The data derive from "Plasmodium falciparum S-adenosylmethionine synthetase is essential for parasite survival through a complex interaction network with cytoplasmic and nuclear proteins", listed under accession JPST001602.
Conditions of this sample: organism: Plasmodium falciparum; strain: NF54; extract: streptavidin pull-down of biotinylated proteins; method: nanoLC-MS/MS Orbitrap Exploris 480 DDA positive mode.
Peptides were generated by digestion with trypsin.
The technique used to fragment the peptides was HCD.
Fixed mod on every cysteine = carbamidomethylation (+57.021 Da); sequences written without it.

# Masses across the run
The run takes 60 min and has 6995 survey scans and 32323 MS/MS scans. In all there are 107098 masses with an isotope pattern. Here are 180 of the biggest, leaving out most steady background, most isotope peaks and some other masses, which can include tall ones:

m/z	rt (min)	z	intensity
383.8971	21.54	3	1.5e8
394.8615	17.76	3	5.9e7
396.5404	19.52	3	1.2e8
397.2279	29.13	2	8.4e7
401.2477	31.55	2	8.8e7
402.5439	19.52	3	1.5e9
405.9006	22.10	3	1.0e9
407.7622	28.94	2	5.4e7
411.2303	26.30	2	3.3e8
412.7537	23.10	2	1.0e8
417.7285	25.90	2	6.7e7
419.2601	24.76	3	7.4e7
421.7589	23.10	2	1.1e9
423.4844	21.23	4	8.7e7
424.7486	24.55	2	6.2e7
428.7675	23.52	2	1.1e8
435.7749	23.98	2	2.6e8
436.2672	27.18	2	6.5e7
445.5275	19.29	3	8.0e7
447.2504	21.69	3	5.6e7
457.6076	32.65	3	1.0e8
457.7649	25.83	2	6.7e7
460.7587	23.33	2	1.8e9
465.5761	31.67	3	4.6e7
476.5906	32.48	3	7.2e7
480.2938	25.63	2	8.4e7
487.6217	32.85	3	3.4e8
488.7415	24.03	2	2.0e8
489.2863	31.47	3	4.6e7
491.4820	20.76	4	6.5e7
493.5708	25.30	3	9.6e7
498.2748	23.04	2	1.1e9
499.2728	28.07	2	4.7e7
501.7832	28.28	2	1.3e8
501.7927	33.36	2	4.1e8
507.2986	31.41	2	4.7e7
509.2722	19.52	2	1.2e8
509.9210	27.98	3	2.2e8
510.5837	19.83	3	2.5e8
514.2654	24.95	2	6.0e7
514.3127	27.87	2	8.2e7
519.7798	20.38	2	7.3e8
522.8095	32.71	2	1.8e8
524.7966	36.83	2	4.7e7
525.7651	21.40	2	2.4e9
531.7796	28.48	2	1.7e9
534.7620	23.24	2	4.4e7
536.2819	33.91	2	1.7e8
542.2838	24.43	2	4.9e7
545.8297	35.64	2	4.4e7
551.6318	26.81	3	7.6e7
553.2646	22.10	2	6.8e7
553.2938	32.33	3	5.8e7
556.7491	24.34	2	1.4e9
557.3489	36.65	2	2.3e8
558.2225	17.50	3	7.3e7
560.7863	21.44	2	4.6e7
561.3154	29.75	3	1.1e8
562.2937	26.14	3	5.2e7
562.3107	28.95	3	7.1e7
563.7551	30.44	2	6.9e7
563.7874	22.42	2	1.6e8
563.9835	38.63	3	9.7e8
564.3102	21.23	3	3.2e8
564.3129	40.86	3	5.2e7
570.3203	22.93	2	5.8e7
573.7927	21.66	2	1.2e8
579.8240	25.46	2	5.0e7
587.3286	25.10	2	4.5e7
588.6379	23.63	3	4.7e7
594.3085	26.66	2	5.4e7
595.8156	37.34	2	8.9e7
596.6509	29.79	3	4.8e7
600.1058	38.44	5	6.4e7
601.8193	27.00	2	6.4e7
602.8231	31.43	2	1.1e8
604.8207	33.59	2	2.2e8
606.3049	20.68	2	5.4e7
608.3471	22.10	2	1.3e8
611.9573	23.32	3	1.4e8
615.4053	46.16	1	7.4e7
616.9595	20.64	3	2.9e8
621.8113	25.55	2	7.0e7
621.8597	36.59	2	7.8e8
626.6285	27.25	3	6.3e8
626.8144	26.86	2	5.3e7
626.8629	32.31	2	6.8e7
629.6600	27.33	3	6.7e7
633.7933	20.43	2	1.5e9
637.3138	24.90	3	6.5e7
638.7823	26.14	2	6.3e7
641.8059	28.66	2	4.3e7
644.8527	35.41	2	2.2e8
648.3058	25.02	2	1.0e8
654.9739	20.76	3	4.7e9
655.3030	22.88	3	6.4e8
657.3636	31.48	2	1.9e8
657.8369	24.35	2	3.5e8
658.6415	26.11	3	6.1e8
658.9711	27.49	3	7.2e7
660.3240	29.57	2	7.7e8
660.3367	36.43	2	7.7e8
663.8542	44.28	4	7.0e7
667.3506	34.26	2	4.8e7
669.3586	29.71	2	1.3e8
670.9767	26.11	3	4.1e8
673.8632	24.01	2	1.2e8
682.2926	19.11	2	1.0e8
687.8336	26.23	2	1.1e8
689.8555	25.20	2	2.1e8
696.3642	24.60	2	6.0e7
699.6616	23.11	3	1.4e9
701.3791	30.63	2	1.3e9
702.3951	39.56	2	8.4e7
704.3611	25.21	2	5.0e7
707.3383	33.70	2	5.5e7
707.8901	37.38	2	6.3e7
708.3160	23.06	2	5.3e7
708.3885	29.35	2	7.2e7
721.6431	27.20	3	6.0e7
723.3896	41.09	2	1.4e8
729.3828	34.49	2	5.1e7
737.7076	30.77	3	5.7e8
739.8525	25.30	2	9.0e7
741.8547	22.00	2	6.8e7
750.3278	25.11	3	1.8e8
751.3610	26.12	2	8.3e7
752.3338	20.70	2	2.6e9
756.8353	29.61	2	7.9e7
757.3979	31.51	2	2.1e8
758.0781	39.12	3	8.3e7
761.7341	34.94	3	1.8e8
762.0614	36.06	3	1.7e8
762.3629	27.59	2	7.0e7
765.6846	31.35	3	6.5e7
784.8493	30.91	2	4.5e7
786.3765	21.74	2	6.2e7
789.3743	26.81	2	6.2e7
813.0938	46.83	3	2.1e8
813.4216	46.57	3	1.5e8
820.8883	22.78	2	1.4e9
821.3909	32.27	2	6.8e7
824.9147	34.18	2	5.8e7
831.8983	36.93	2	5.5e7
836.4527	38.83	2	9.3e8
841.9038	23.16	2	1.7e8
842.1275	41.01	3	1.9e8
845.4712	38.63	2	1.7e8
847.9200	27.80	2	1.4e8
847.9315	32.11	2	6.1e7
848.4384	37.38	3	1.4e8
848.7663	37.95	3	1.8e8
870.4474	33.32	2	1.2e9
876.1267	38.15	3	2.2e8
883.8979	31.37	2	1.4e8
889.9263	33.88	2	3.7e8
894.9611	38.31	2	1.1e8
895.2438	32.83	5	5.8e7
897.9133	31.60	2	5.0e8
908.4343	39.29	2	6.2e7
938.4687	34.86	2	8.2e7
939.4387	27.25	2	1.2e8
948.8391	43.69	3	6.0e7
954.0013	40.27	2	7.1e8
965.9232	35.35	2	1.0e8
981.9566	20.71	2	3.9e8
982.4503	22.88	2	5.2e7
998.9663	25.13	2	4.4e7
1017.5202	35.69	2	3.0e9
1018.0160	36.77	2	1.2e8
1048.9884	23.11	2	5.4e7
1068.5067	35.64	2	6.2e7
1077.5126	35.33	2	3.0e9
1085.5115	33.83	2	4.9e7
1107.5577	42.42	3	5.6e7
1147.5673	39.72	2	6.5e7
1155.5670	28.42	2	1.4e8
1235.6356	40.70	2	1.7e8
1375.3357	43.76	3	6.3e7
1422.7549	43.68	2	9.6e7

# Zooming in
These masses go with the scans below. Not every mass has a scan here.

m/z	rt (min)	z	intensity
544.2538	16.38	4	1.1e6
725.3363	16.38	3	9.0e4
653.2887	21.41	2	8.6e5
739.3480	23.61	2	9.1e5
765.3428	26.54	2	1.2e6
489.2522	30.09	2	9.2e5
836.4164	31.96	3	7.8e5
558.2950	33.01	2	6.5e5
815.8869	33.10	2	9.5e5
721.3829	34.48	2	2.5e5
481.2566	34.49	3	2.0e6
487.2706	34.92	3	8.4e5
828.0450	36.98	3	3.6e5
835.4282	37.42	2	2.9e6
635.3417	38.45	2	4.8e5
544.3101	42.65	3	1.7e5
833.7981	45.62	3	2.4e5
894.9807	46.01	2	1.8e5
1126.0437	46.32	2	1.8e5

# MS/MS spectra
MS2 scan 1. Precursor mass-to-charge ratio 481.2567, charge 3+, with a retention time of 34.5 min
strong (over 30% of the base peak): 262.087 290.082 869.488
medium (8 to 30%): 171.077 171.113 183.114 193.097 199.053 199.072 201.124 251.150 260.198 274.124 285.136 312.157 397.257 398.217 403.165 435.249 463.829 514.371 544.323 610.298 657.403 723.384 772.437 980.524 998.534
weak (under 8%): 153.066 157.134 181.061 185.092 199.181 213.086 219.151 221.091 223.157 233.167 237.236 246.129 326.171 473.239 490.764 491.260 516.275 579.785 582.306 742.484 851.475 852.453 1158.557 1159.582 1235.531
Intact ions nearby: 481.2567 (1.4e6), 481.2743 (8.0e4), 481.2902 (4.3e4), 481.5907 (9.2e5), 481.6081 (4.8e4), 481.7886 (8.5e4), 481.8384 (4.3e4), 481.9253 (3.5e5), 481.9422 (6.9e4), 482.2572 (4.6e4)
Ions assigned: 260.20 (y2); 397.26 (y3); 544.32 (y4); 657.40 (y5); 772.44 (y6); 869.49 (y7); 435.25 (y7^2); 998.53 (y8); 1158.56 (y9); 579.79 (y9^2); 171.11 (b2); 851.48 (y7-H2O); 852.45 (y7-NH3); 980.52 (y8-H2O); 490.76 (y8-H2O^2); 491.26 (y8-NH3^2); 185.09 (internal PD-CO); 213.09 (internal PD); 223.16 (internal HI-CO); 246.13 (internal IC-CO); 251.15 (internal HI); 262.09 (internal CE-CO); 274.12 (internal IC); 285.14 (internal FH); 290.08 (internal CE); 326.17 (internal PDL); 398.22 (internal LFH); 403.17 (internal ICE); 473.24 (internal PDLF); 610.30 (internal PDLFH); 723.38 (internal PDLFHI)
Peptide matches:
1. GLICEPDLFHIK (99%)

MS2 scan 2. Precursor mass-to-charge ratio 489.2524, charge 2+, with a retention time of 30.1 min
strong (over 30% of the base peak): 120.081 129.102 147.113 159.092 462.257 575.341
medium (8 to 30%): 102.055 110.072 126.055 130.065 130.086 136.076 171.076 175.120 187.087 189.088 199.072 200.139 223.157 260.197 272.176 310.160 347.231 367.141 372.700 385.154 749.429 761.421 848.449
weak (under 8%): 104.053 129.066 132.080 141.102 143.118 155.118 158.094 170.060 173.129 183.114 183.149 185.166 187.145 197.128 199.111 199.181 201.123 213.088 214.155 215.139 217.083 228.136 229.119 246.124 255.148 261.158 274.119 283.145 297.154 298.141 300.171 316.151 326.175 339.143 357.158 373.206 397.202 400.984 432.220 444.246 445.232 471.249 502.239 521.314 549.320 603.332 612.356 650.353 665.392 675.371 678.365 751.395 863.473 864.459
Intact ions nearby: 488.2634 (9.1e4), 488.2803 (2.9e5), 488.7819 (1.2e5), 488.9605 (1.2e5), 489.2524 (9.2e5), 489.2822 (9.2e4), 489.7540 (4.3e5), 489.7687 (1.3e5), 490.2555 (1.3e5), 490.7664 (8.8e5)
Ions assigned: 147.11 (y1); 260.20 (y2); 347.23 (y3); 462.26 (y4); 575.34 (y5); 761.42 (y6); 848.45 (y7); 217.08 (b2); 129.10 (y1-H2O); 130.09 (y1-NH3); 444.25 (y4-H2O); 445.23 (y4-NH3); 372.70 (y6-NH3^2); 199.07 (b2-H2O); 385.15 (b3-H2O); 102.06 (a1); 189.09 (a2); 173.13 (internal SL-CO); 183.11 (internal SL-H2O); 201.12 (internal SL); 229.12 (internal ID); 246.12 (internal SW-CO); 272.18 (internal WI-CO); 274.12 (internal SW); 298.14 (internal IDS-H2O); 300.17 (internal WI); 316.15 (internal IDS); 159.09 (immonium W)
Peptide matches:
1. ESWIDSLK (99%)

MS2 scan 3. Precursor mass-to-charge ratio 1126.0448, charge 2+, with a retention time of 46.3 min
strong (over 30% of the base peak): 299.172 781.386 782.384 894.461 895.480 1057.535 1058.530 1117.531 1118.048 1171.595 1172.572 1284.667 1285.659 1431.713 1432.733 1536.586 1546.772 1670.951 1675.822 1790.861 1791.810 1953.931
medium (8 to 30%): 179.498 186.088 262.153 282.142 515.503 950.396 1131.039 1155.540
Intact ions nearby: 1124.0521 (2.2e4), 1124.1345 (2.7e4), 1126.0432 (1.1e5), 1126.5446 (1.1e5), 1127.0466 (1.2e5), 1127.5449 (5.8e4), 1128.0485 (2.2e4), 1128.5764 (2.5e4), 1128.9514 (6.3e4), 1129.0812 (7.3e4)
Ions assigned: 262.15 (y2); 781.39 (y6); 894.46 (y7); 1057.54 (y8); 1171.60 (y9); 1284.67 (y10); 1431.71 (y11); 186.09 (b2); 299.17 (b3); 282.14 (b3-NH3); 950.40 (b8-NH3); 1117.53 (parent-NH3^2); 1285.66 (y10+i)
Peptide matches:
1. QGLYDENFLNYLNEYLSR (99%)

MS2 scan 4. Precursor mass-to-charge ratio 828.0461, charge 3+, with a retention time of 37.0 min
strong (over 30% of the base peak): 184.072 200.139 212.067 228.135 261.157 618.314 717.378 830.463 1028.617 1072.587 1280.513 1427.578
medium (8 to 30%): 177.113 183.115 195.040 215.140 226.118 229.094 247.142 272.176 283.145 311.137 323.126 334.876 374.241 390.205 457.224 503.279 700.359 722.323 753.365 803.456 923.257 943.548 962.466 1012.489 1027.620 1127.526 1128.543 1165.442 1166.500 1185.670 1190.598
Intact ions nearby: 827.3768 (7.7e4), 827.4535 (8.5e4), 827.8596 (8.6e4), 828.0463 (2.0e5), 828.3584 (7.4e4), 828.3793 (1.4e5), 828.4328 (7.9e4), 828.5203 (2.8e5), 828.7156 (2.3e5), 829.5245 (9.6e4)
Ions assigned: 261.16 (y2); 374.24 (y3); 503.28 (y4); 618.31 (y5); 717.38 (y6); 830.46 (y7); 943.55 (y8); 1072.59 (y9); 1185.67 (y10); 1012.49 (y17^2); 1127.53 (y19^2); 229.09 (b2); 700.36 (y6-NH3); 212.07 (b2-NH3)
Peptide matches:
1. NNDDDDDDSYKIELIVDELNK (99%)

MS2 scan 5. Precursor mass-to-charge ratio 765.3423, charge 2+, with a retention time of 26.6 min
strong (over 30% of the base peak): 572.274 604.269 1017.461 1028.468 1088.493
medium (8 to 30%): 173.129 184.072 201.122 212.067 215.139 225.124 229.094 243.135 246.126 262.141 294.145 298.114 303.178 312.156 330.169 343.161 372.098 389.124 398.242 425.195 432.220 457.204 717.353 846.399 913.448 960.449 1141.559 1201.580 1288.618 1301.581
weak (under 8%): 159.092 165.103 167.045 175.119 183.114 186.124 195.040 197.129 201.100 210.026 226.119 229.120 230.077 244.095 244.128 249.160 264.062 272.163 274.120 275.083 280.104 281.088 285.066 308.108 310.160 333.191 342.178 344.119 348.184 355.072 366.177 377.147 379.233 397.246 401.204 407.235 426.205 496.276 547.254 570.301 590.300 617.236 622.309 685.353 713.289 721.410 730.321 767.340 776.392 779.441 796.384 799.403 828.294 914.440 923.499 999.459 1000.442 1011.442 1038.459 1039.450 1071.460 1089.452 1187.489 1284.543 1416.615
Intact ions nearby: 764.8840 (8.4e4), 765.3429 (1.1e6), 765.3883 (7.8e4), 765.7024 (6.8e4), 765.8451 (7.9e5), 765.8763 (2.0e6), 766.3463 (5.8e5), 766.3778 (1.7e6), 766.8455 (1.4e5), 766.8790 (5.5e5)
Ions assigned: 262.14 (y2); 425.20 (y3); 572.27 (y4); 685.35 (y5); 799.40 (y6); 913.45 (y7); 1028.47 (y8); 1141.56 (y9); 1301.58 (y10); 229.09 (b2); 389.12 (b3); 617.24 (b5); 244.13 (y2-H2O); 1011.44 (y8-NH3); 1284.54 (y10-NH3); 212.07 (b2-NH3); 372.10 (b3-NH3); 828.29 (b7-NH3); 201.10 (a2); 342.18 (internal NNI); 343.16 (internal IDN); 344.12 (internal DNN); 457.20 (internal IDNN)
Peptide matches:
1. NNCIDNNIFYDK (99%)
Another precursor seems to contribute: ELSLAGNELGDEGAR [z=2] - 175.12 (y1); 243.14 (b2); 303.18 (y3); 330.17 (b3); 432.22 (y4); 604.27 (y6); 717.35 (y7); 846.40 (y8); 1017.46 (y10); 1088.49 (y11); 1201.58 (y12); 1288.62 (y13)

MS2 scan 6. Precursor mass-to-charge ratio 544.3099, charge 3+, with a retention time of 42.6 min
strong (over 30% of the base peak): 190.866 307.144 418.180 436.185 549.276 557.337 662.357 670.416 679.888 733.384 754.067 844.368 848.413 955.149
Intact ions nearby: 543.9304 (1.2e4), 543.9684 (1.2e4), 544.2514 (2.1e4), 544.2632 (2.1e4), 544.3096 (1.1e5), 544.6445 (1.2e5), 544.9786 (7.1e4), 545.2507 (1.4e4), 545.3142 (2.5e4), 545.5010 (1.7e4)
Ions assigned: 307.14 (y2); 436.19 (y3); 549.28 (y4); 662.36 (y5); 733.38 (y6); 848.41 (y7); 557.34 (b5); 670.42 (b6); 418.18 (y3-H2O)
Peptide matches:
1. KLSLDIIDAIIECK (99%)

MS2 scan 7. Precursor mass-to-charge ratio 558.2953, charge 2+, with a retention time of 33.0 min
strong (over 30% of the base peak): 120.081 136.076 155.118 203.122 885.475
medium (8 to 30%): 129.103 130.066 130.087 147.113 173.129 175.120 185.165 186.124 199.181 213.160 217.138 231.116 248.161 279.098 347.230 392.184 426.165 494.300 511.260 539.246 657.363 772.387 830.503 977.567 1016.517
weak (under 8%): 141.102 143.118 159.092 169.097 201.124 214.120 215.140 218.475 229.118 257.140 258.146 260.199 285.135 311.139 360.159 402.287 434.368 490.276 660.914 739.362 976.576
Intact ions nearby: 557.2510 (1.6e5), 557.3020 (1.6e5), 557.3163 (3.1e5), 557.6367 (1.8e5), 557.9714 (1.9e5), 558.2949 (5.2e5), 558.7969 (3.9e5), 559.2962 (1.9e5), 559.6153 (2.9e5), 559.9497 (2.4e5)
Ions assigned: 147.11 (y1); 248.16 (y2); 347.23 (y3); 494.30 (y4); 657.36 (y5); 772.39 (y6); 885.48 (y7); 1016.52 (y8); 231.12 (b2); 129.10 (y1-H2O); 130.09 (y1-NH3); 203.12 (a2); 173.13 (internal VT-CO); 201.12 (internal VT); 229.12 (internal LD); 279.10 (internal DY); 311.14 (internal YF); 360.16 (internal MLD); 392.18 (internal LDY); 426.17 (internal DYF); 511.26 (internal YFVT); 120.08 (immonium F); 136.08 (immonium Y)
Peptide matches:
1. VMLDYFVTK (99%)

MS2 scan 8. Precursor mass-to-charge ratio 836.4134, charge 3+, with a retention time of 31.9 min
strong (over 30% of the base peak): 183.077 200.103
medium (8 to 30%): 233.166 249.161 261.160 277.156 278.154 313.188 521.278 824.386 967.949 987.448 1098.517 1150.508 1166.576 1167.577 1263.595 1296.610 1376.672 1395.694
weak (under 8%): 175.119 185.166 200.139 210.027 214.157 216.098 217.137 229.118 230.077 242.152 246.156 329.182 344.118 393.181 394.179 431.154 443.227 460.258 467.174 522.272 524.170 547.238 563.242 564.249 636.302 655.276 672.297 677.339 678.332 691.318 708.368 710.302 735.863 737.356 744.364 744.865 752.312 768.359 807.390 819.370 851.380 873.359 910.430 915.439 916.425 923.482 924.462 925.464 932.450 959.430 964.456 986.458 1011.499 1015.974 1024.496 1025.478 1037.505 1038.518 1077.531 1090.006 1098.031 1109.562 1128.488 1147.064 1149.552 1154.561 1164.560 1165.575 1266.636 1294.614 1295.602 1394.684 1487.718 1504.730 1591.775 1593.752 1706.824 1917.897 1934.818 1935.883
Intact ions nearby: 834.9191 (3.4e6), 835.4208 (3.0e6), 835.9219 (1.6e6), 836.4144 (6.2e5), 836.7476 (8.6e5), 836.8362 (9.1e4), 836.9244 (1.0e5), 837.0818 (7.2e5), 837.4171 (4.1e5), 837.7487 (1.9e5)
Ions assigned: 278.15 (y2); 393.18 (y3); 521.28 (y4); 636.30 (y5); 737.36 (y6); 824.39 (y7); 987.45 (y8); 1150.51 (y9); 1263.60 (y10); 1376.67 (y11); 1504.73 (y12); 1591.78 (y13); 910.43 (y15^2); 967.95 (y16^2); 1024.50 (y17^2); 1098.03 (y18^2); 1154.56 (y19^2); 200.10 (b2); 313.19 (b3); 460.26 (b4); 1487.72 (y12-NH3); 744.36 (y12-NH3^2); 959.43 (y16-NH3^2); 1015.97 (y17-NH3^2); 183.08 (b2-NH3); 443.23 (b4-NH3); 986.46 (b9-NH3); 214.16 (internal QI-CO); 216.10 (internal SQ); 229.12 (internal ID); 230.08 (internal DN); 233.17 (internal IF-CO); 242.15 (internal QI); 249.16 (internal LY-CO); 261.16 (internal IF); 277.16 (internal LY); 329.18 (internal SQI); 431.15 (internal DNNS); 744.87 (y12-NH3^2+i)
Peptide matches:
1. AQIFIDNNSQILYYSTDKDMK (99%)

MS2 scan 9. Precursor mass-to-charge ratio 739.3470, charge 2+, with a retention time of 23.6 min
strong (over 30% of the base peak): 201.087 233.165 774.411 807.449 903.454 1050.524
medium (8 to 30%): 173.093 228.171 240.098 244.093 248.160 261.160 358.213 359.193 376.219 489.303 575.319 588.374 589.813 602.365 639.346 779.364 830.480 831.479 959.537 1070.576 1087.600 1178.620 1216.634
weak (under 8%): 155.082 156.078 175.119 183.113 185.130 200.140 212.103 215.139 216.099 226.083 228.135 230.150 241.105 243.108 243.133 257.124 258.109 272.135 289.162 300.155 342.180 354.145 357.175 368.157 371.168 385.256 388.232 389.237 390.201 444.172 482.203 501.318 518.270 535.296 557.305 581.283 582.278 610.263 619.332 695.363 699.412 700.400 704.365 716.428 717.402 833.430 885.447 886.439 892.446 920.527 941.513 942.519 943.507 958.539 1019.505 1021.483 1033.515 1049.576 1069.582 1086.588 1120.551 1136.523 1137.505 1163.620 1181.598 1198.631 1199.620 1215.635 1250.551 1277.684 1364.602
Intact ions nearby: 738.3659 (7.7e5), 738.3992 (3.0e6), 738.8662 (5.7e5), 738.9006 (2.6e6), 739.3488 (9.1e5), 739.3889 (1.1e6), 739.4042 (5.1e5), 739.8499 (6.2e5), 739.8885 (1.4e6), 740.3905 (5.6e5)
Ions assigned: 389.24 (y3); 619.33 (y5); 779.36 (y6); 892.45 (y7); 1021.48 (y8); 1136.52 (y9); 1250.55 (y10); 1364.60 (y11); 228.14 (b2); 342.18 (b3); 200.14 (a2)
Peptide matches:
1. INNDEICTELEK (90%)
Another precursor seems to contribute: AEVKFEGDTLVNR [z=2] - 175.12 (y1); 201.09 (b2); 289.16 (y2); 300.16 (b3); 388.23 (y3); 501.32 (y4); 575.32 (b5); 602.37 (y5); 704.37 (b6); 774.41 (y7); 903.45 (y8); 1050.52 (y9); 1178.62 (y10); 1277.68 (y11)

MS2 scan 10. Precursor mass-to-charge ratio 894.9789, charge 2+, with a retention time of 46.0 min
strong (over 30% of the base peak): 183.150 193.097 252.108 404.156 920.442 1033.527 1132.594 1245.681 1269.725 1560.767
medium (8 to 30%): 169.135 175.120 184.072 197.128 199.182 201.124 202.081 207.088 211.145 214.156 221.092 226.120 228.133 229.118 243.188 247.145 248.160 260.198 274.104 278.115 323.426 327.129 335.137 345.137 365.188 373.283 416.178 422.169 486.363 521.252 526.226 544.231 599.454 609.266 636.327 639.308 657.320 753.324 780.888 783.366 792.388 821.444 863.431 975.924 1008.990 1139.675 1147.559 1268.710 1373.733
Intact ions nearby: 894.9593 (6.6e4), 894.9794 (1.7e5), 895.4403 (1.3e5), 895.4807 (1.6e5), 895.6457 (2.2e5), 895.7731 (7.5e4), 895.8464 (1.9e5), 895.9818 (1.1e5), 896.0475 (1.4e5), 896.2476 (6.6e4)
Ions assigned: 260.20 (y2); 373.28 (y3); 486.36 (y4); 599.45 (y5); 1139.68 (y9); 1268.71 (y10); 221.09 (b2); 335.14 (b3); 422.17 (b4); 404.16 (b4-H2O); 193.10 (a2)
Peptide matches:
1. GYNSVETFEYLLLLK (99%)
Another precursor seems to contribute: TGDAAQIVIGAGINMAMR [z=2] - 175.12 (y1); 274.10 (b3); 416.18 (b5); 657.32 (b7); 792.39 (y7); 863.43 (y8); 920.44 (y9); 1033.53 (y10); 1132.59 (y11); 1245.68 (y12)

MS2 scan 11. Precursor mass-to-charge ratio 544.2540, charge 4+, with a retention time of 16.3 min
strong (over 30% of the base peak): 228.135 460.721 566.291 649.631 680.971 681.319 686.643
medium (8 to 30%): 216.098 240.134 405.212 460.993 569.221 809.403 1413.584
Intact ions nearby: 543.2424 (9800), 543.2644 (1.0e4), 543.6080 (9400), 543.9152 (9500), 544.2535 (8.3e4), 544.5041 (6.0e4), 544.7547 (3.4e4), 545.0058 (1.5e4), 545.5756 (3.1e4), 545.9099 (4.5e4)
Ions assigned: 566.29 (y4); 681.32 (y5); 809.40 (y6); 405.21 (y6^2); 649.63 (y15^3); 228.14 (b2); 460.72 (y7-H2O^2); 216.10 (internal TN)
Peptide matches:
1. VQTNEKDEYEEKDEVYR (90%)

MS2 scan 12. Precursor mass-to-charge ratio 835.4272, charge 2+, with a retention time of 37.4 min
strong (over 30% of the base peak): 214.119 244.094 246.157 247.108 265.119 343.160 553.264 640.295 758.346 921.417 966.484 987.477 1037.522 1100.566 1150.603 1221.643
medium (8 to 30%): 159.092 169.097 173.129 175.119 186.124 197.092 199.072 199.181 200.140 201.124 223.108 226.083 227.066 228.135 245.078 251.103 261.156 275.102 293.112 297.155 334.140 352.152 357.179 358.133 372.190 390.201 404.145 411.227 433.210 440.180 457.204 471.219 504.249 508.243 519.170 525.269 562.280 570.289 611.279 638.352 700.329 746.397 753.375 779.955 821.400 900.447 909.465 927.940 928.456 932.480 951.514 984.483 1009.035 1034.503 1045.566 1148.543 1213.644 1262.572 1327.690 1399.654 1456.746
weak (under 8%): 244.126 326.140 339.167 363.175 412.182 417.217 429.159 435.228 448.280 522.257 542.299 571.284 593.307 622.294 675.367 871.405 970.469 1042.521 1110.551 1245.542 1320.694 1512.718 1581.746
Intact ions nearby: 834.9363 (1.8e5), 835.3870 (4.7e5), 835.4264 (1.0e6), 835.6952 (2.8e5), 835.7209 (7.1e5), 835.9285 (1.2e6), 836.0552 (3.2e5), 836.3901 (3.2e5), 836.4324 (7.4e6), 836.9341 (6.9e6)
Ions assigned: 261.16 (y2); 390.20 (y3); 553.26 (y4); 640.30 (y5); 753.38 (y6); 900.45 (y7); 987.48 (y8); 1100.57 (y9); 1213.64 (y10); 1327.69 (y11); 1456.75 (y12); 214.12 (b2); 343.16 (b3); 457.20 (b4); 570.29 (b5); 244.13 (y2-NH3); 372.19 (y3-H2O); 197.09 (b2-NH3); 326.14 (b3-NH3); 440.18 (b4-NH3); 186.12 (a2); 339.17 (internal ENL-H2O); 357.18 (internal ENL); 435.23 (internal SFLS); 471.22 (internal NENL)
Peptide matches:
1. VNENLISFLSYENK (99%)
Another precursor seems to contribute: EYEDIINDLHNNLYFSYDAR [z=3] - 175.12 (y1); 246.16 (y2); 293.11 (b2); 611.28 (y5); 758.35 (y6); 921.42 (y7); 1148.54 (y9); 1512.72 (y12)

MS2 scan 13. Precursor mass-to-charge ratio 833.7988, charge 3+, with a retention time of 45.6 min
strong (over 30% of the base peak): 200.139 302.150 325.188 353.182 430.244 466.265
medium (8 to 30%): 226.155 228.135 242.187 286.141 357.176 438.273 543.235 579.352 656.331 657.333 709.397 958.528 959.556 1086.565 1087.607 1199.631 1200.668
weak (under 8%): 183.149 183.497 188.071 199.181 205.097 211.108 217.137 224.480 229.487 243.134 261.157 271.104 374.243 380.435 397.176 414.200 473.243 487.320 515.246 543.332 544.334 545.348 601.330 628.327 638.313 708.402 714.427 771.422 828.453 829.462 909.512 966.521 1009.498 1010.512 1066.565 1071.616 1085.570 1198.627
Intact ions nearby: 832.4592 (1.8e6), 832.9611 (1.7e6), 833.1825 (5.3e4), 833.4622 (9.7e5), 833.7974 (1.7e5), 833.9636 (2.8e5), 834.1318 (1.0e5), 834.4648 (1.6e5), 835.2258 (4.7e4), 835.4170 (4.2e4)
Ions assigned: 261.16 (y2); 374.24 (y3); 487.32 (y4); 959.56 (y8); 544.33 (y9^2); 909.51 (y15^2); 966.52 (y16^2); 1071.62 (y18^2); 228.14 (b2); 357.18 (b3); 211.11 (b2-NH3); 200.14 (a2)
Peptide matches:
1. NIEPINNQDLFIKPFIDILNK at M+1 (90%)

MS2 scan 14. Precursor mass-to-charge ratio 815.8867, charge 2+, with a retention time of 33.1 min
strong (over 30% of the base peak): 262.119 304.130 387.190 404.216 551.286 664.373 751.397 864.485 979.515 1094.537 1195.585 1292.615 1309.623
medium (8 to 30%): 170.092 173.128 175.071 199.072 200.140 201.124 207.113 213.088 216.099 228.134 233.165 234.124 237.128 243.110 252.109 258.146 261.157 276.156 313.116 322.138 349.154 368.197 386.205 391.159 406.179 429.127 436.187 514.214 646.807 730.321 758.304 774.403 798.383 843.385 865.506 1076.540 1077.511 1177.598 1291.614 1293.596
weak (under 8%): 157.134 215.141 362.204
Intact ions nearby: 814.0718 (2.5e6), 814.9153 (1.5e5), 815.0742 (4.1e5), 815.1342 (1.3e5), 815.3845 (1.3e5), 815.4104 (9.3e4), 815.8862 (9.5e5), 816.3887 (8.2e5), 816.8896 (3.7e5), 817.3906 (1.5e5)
Ions assigned: 276.16 (y2); 404.22 (y3); 551.29 (y4); 664.37 (y5); 751.40 (y6); 864.49 (y7); 979.52 (y8); 1094.54 (y9); 1195.59 (y10); 1309.62 (y11); 175.07 (b2); 322.14 (b3); 436.19 (b4); 258.15 (y2-H2O); 386.21 (y3-H2O); 387.19 (y3-NH3); 1076.54 (y9-H2O); 1077.51 (y9-NH3); 1291.61 (y11-H2O); 1292.62 (y11-NH3); 646.81 (y11-NH3^2); 304.13 (b3-H2O); 173.13 (internal LS-CO); 201.12 (internal LS); 216.10 (internal NT); 234.12 (internal FN-CO); 262.12 (internal FN); 349.15 (internal SFN)
Peptide matches:
1. SSFNTDDLSLFQEK (99%)

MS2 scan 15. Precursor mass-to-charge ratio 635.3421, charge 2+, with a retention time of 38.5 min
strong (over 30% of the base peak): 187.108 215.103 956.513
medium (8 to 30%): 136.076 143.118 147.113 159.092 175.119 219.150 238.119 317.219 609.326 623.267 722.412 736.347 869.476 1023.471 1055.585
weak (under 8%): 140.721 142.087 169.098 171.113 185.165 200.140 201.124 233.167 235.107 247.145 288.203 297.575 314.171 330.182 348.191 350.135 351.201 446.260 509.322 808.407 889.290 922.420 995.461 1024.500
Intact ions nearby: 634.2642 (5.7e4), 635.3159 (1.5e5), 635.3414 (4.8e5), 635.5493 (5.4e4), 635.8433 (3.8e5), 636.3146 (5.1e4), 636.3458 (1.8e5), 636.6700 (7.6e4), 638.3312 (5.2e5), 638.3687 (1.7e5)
Ions assigned: 147.11 (y1); 317.22 (y3); 446.26 (y4); 609.33 (y5); 722.41 (y6); 869.48 (y7); 956.51 (y8); 1055.59 (y9); 215.10 (b2); 314.17 (b3); 187.11 (a2); 143.12 (internal GI-CO); 171.11 (internal GI); 235.11 (internal SF); 330.18 (internal SFI-H2O); 348.19 (internal SFI); 350.14 (internal YEG); 136.08 (immonium Y)
Peptide matches:
1. DVVSFIYEGIK (99%)

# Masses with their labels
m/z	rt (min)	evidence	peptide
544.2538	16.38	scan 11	VQTNEKDEYEEKDEVYR
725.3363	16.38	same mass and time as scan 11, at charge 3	VQTNEKDEYEEKDEVYR
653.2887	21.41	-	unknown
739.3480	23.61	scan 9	INNDEICTELEK
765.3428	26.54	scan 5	NNCIDNNIFYDK
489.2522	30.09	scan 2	ESWIDSLK
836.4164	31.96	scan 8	AQIFIDNNSQILYYSTDKDMK
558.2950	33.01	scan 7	VMLDYFVTK
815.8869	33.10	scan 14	SSFNTDDLSLFQEK
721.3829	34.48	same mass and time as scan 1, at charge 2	GLICEPDLFHIK
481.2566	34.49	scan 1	GLICEPDLFHIK
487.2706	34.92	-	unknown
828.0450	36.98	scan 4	NNDDDDDDSYKIELIVDELNK
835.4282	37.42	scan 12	VNENLISFLSYENK
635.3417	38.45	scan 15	DVVSFIYEGIK
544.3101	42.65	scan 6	KLSLDIIDAIIECK
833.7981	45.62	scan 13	NIEPINNQDLFIKPFIDILNK at M+1
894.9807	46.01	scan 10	GYNSVETFEYLLLLK
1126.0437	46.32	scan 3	QGLYDENFLNYLNEYLSR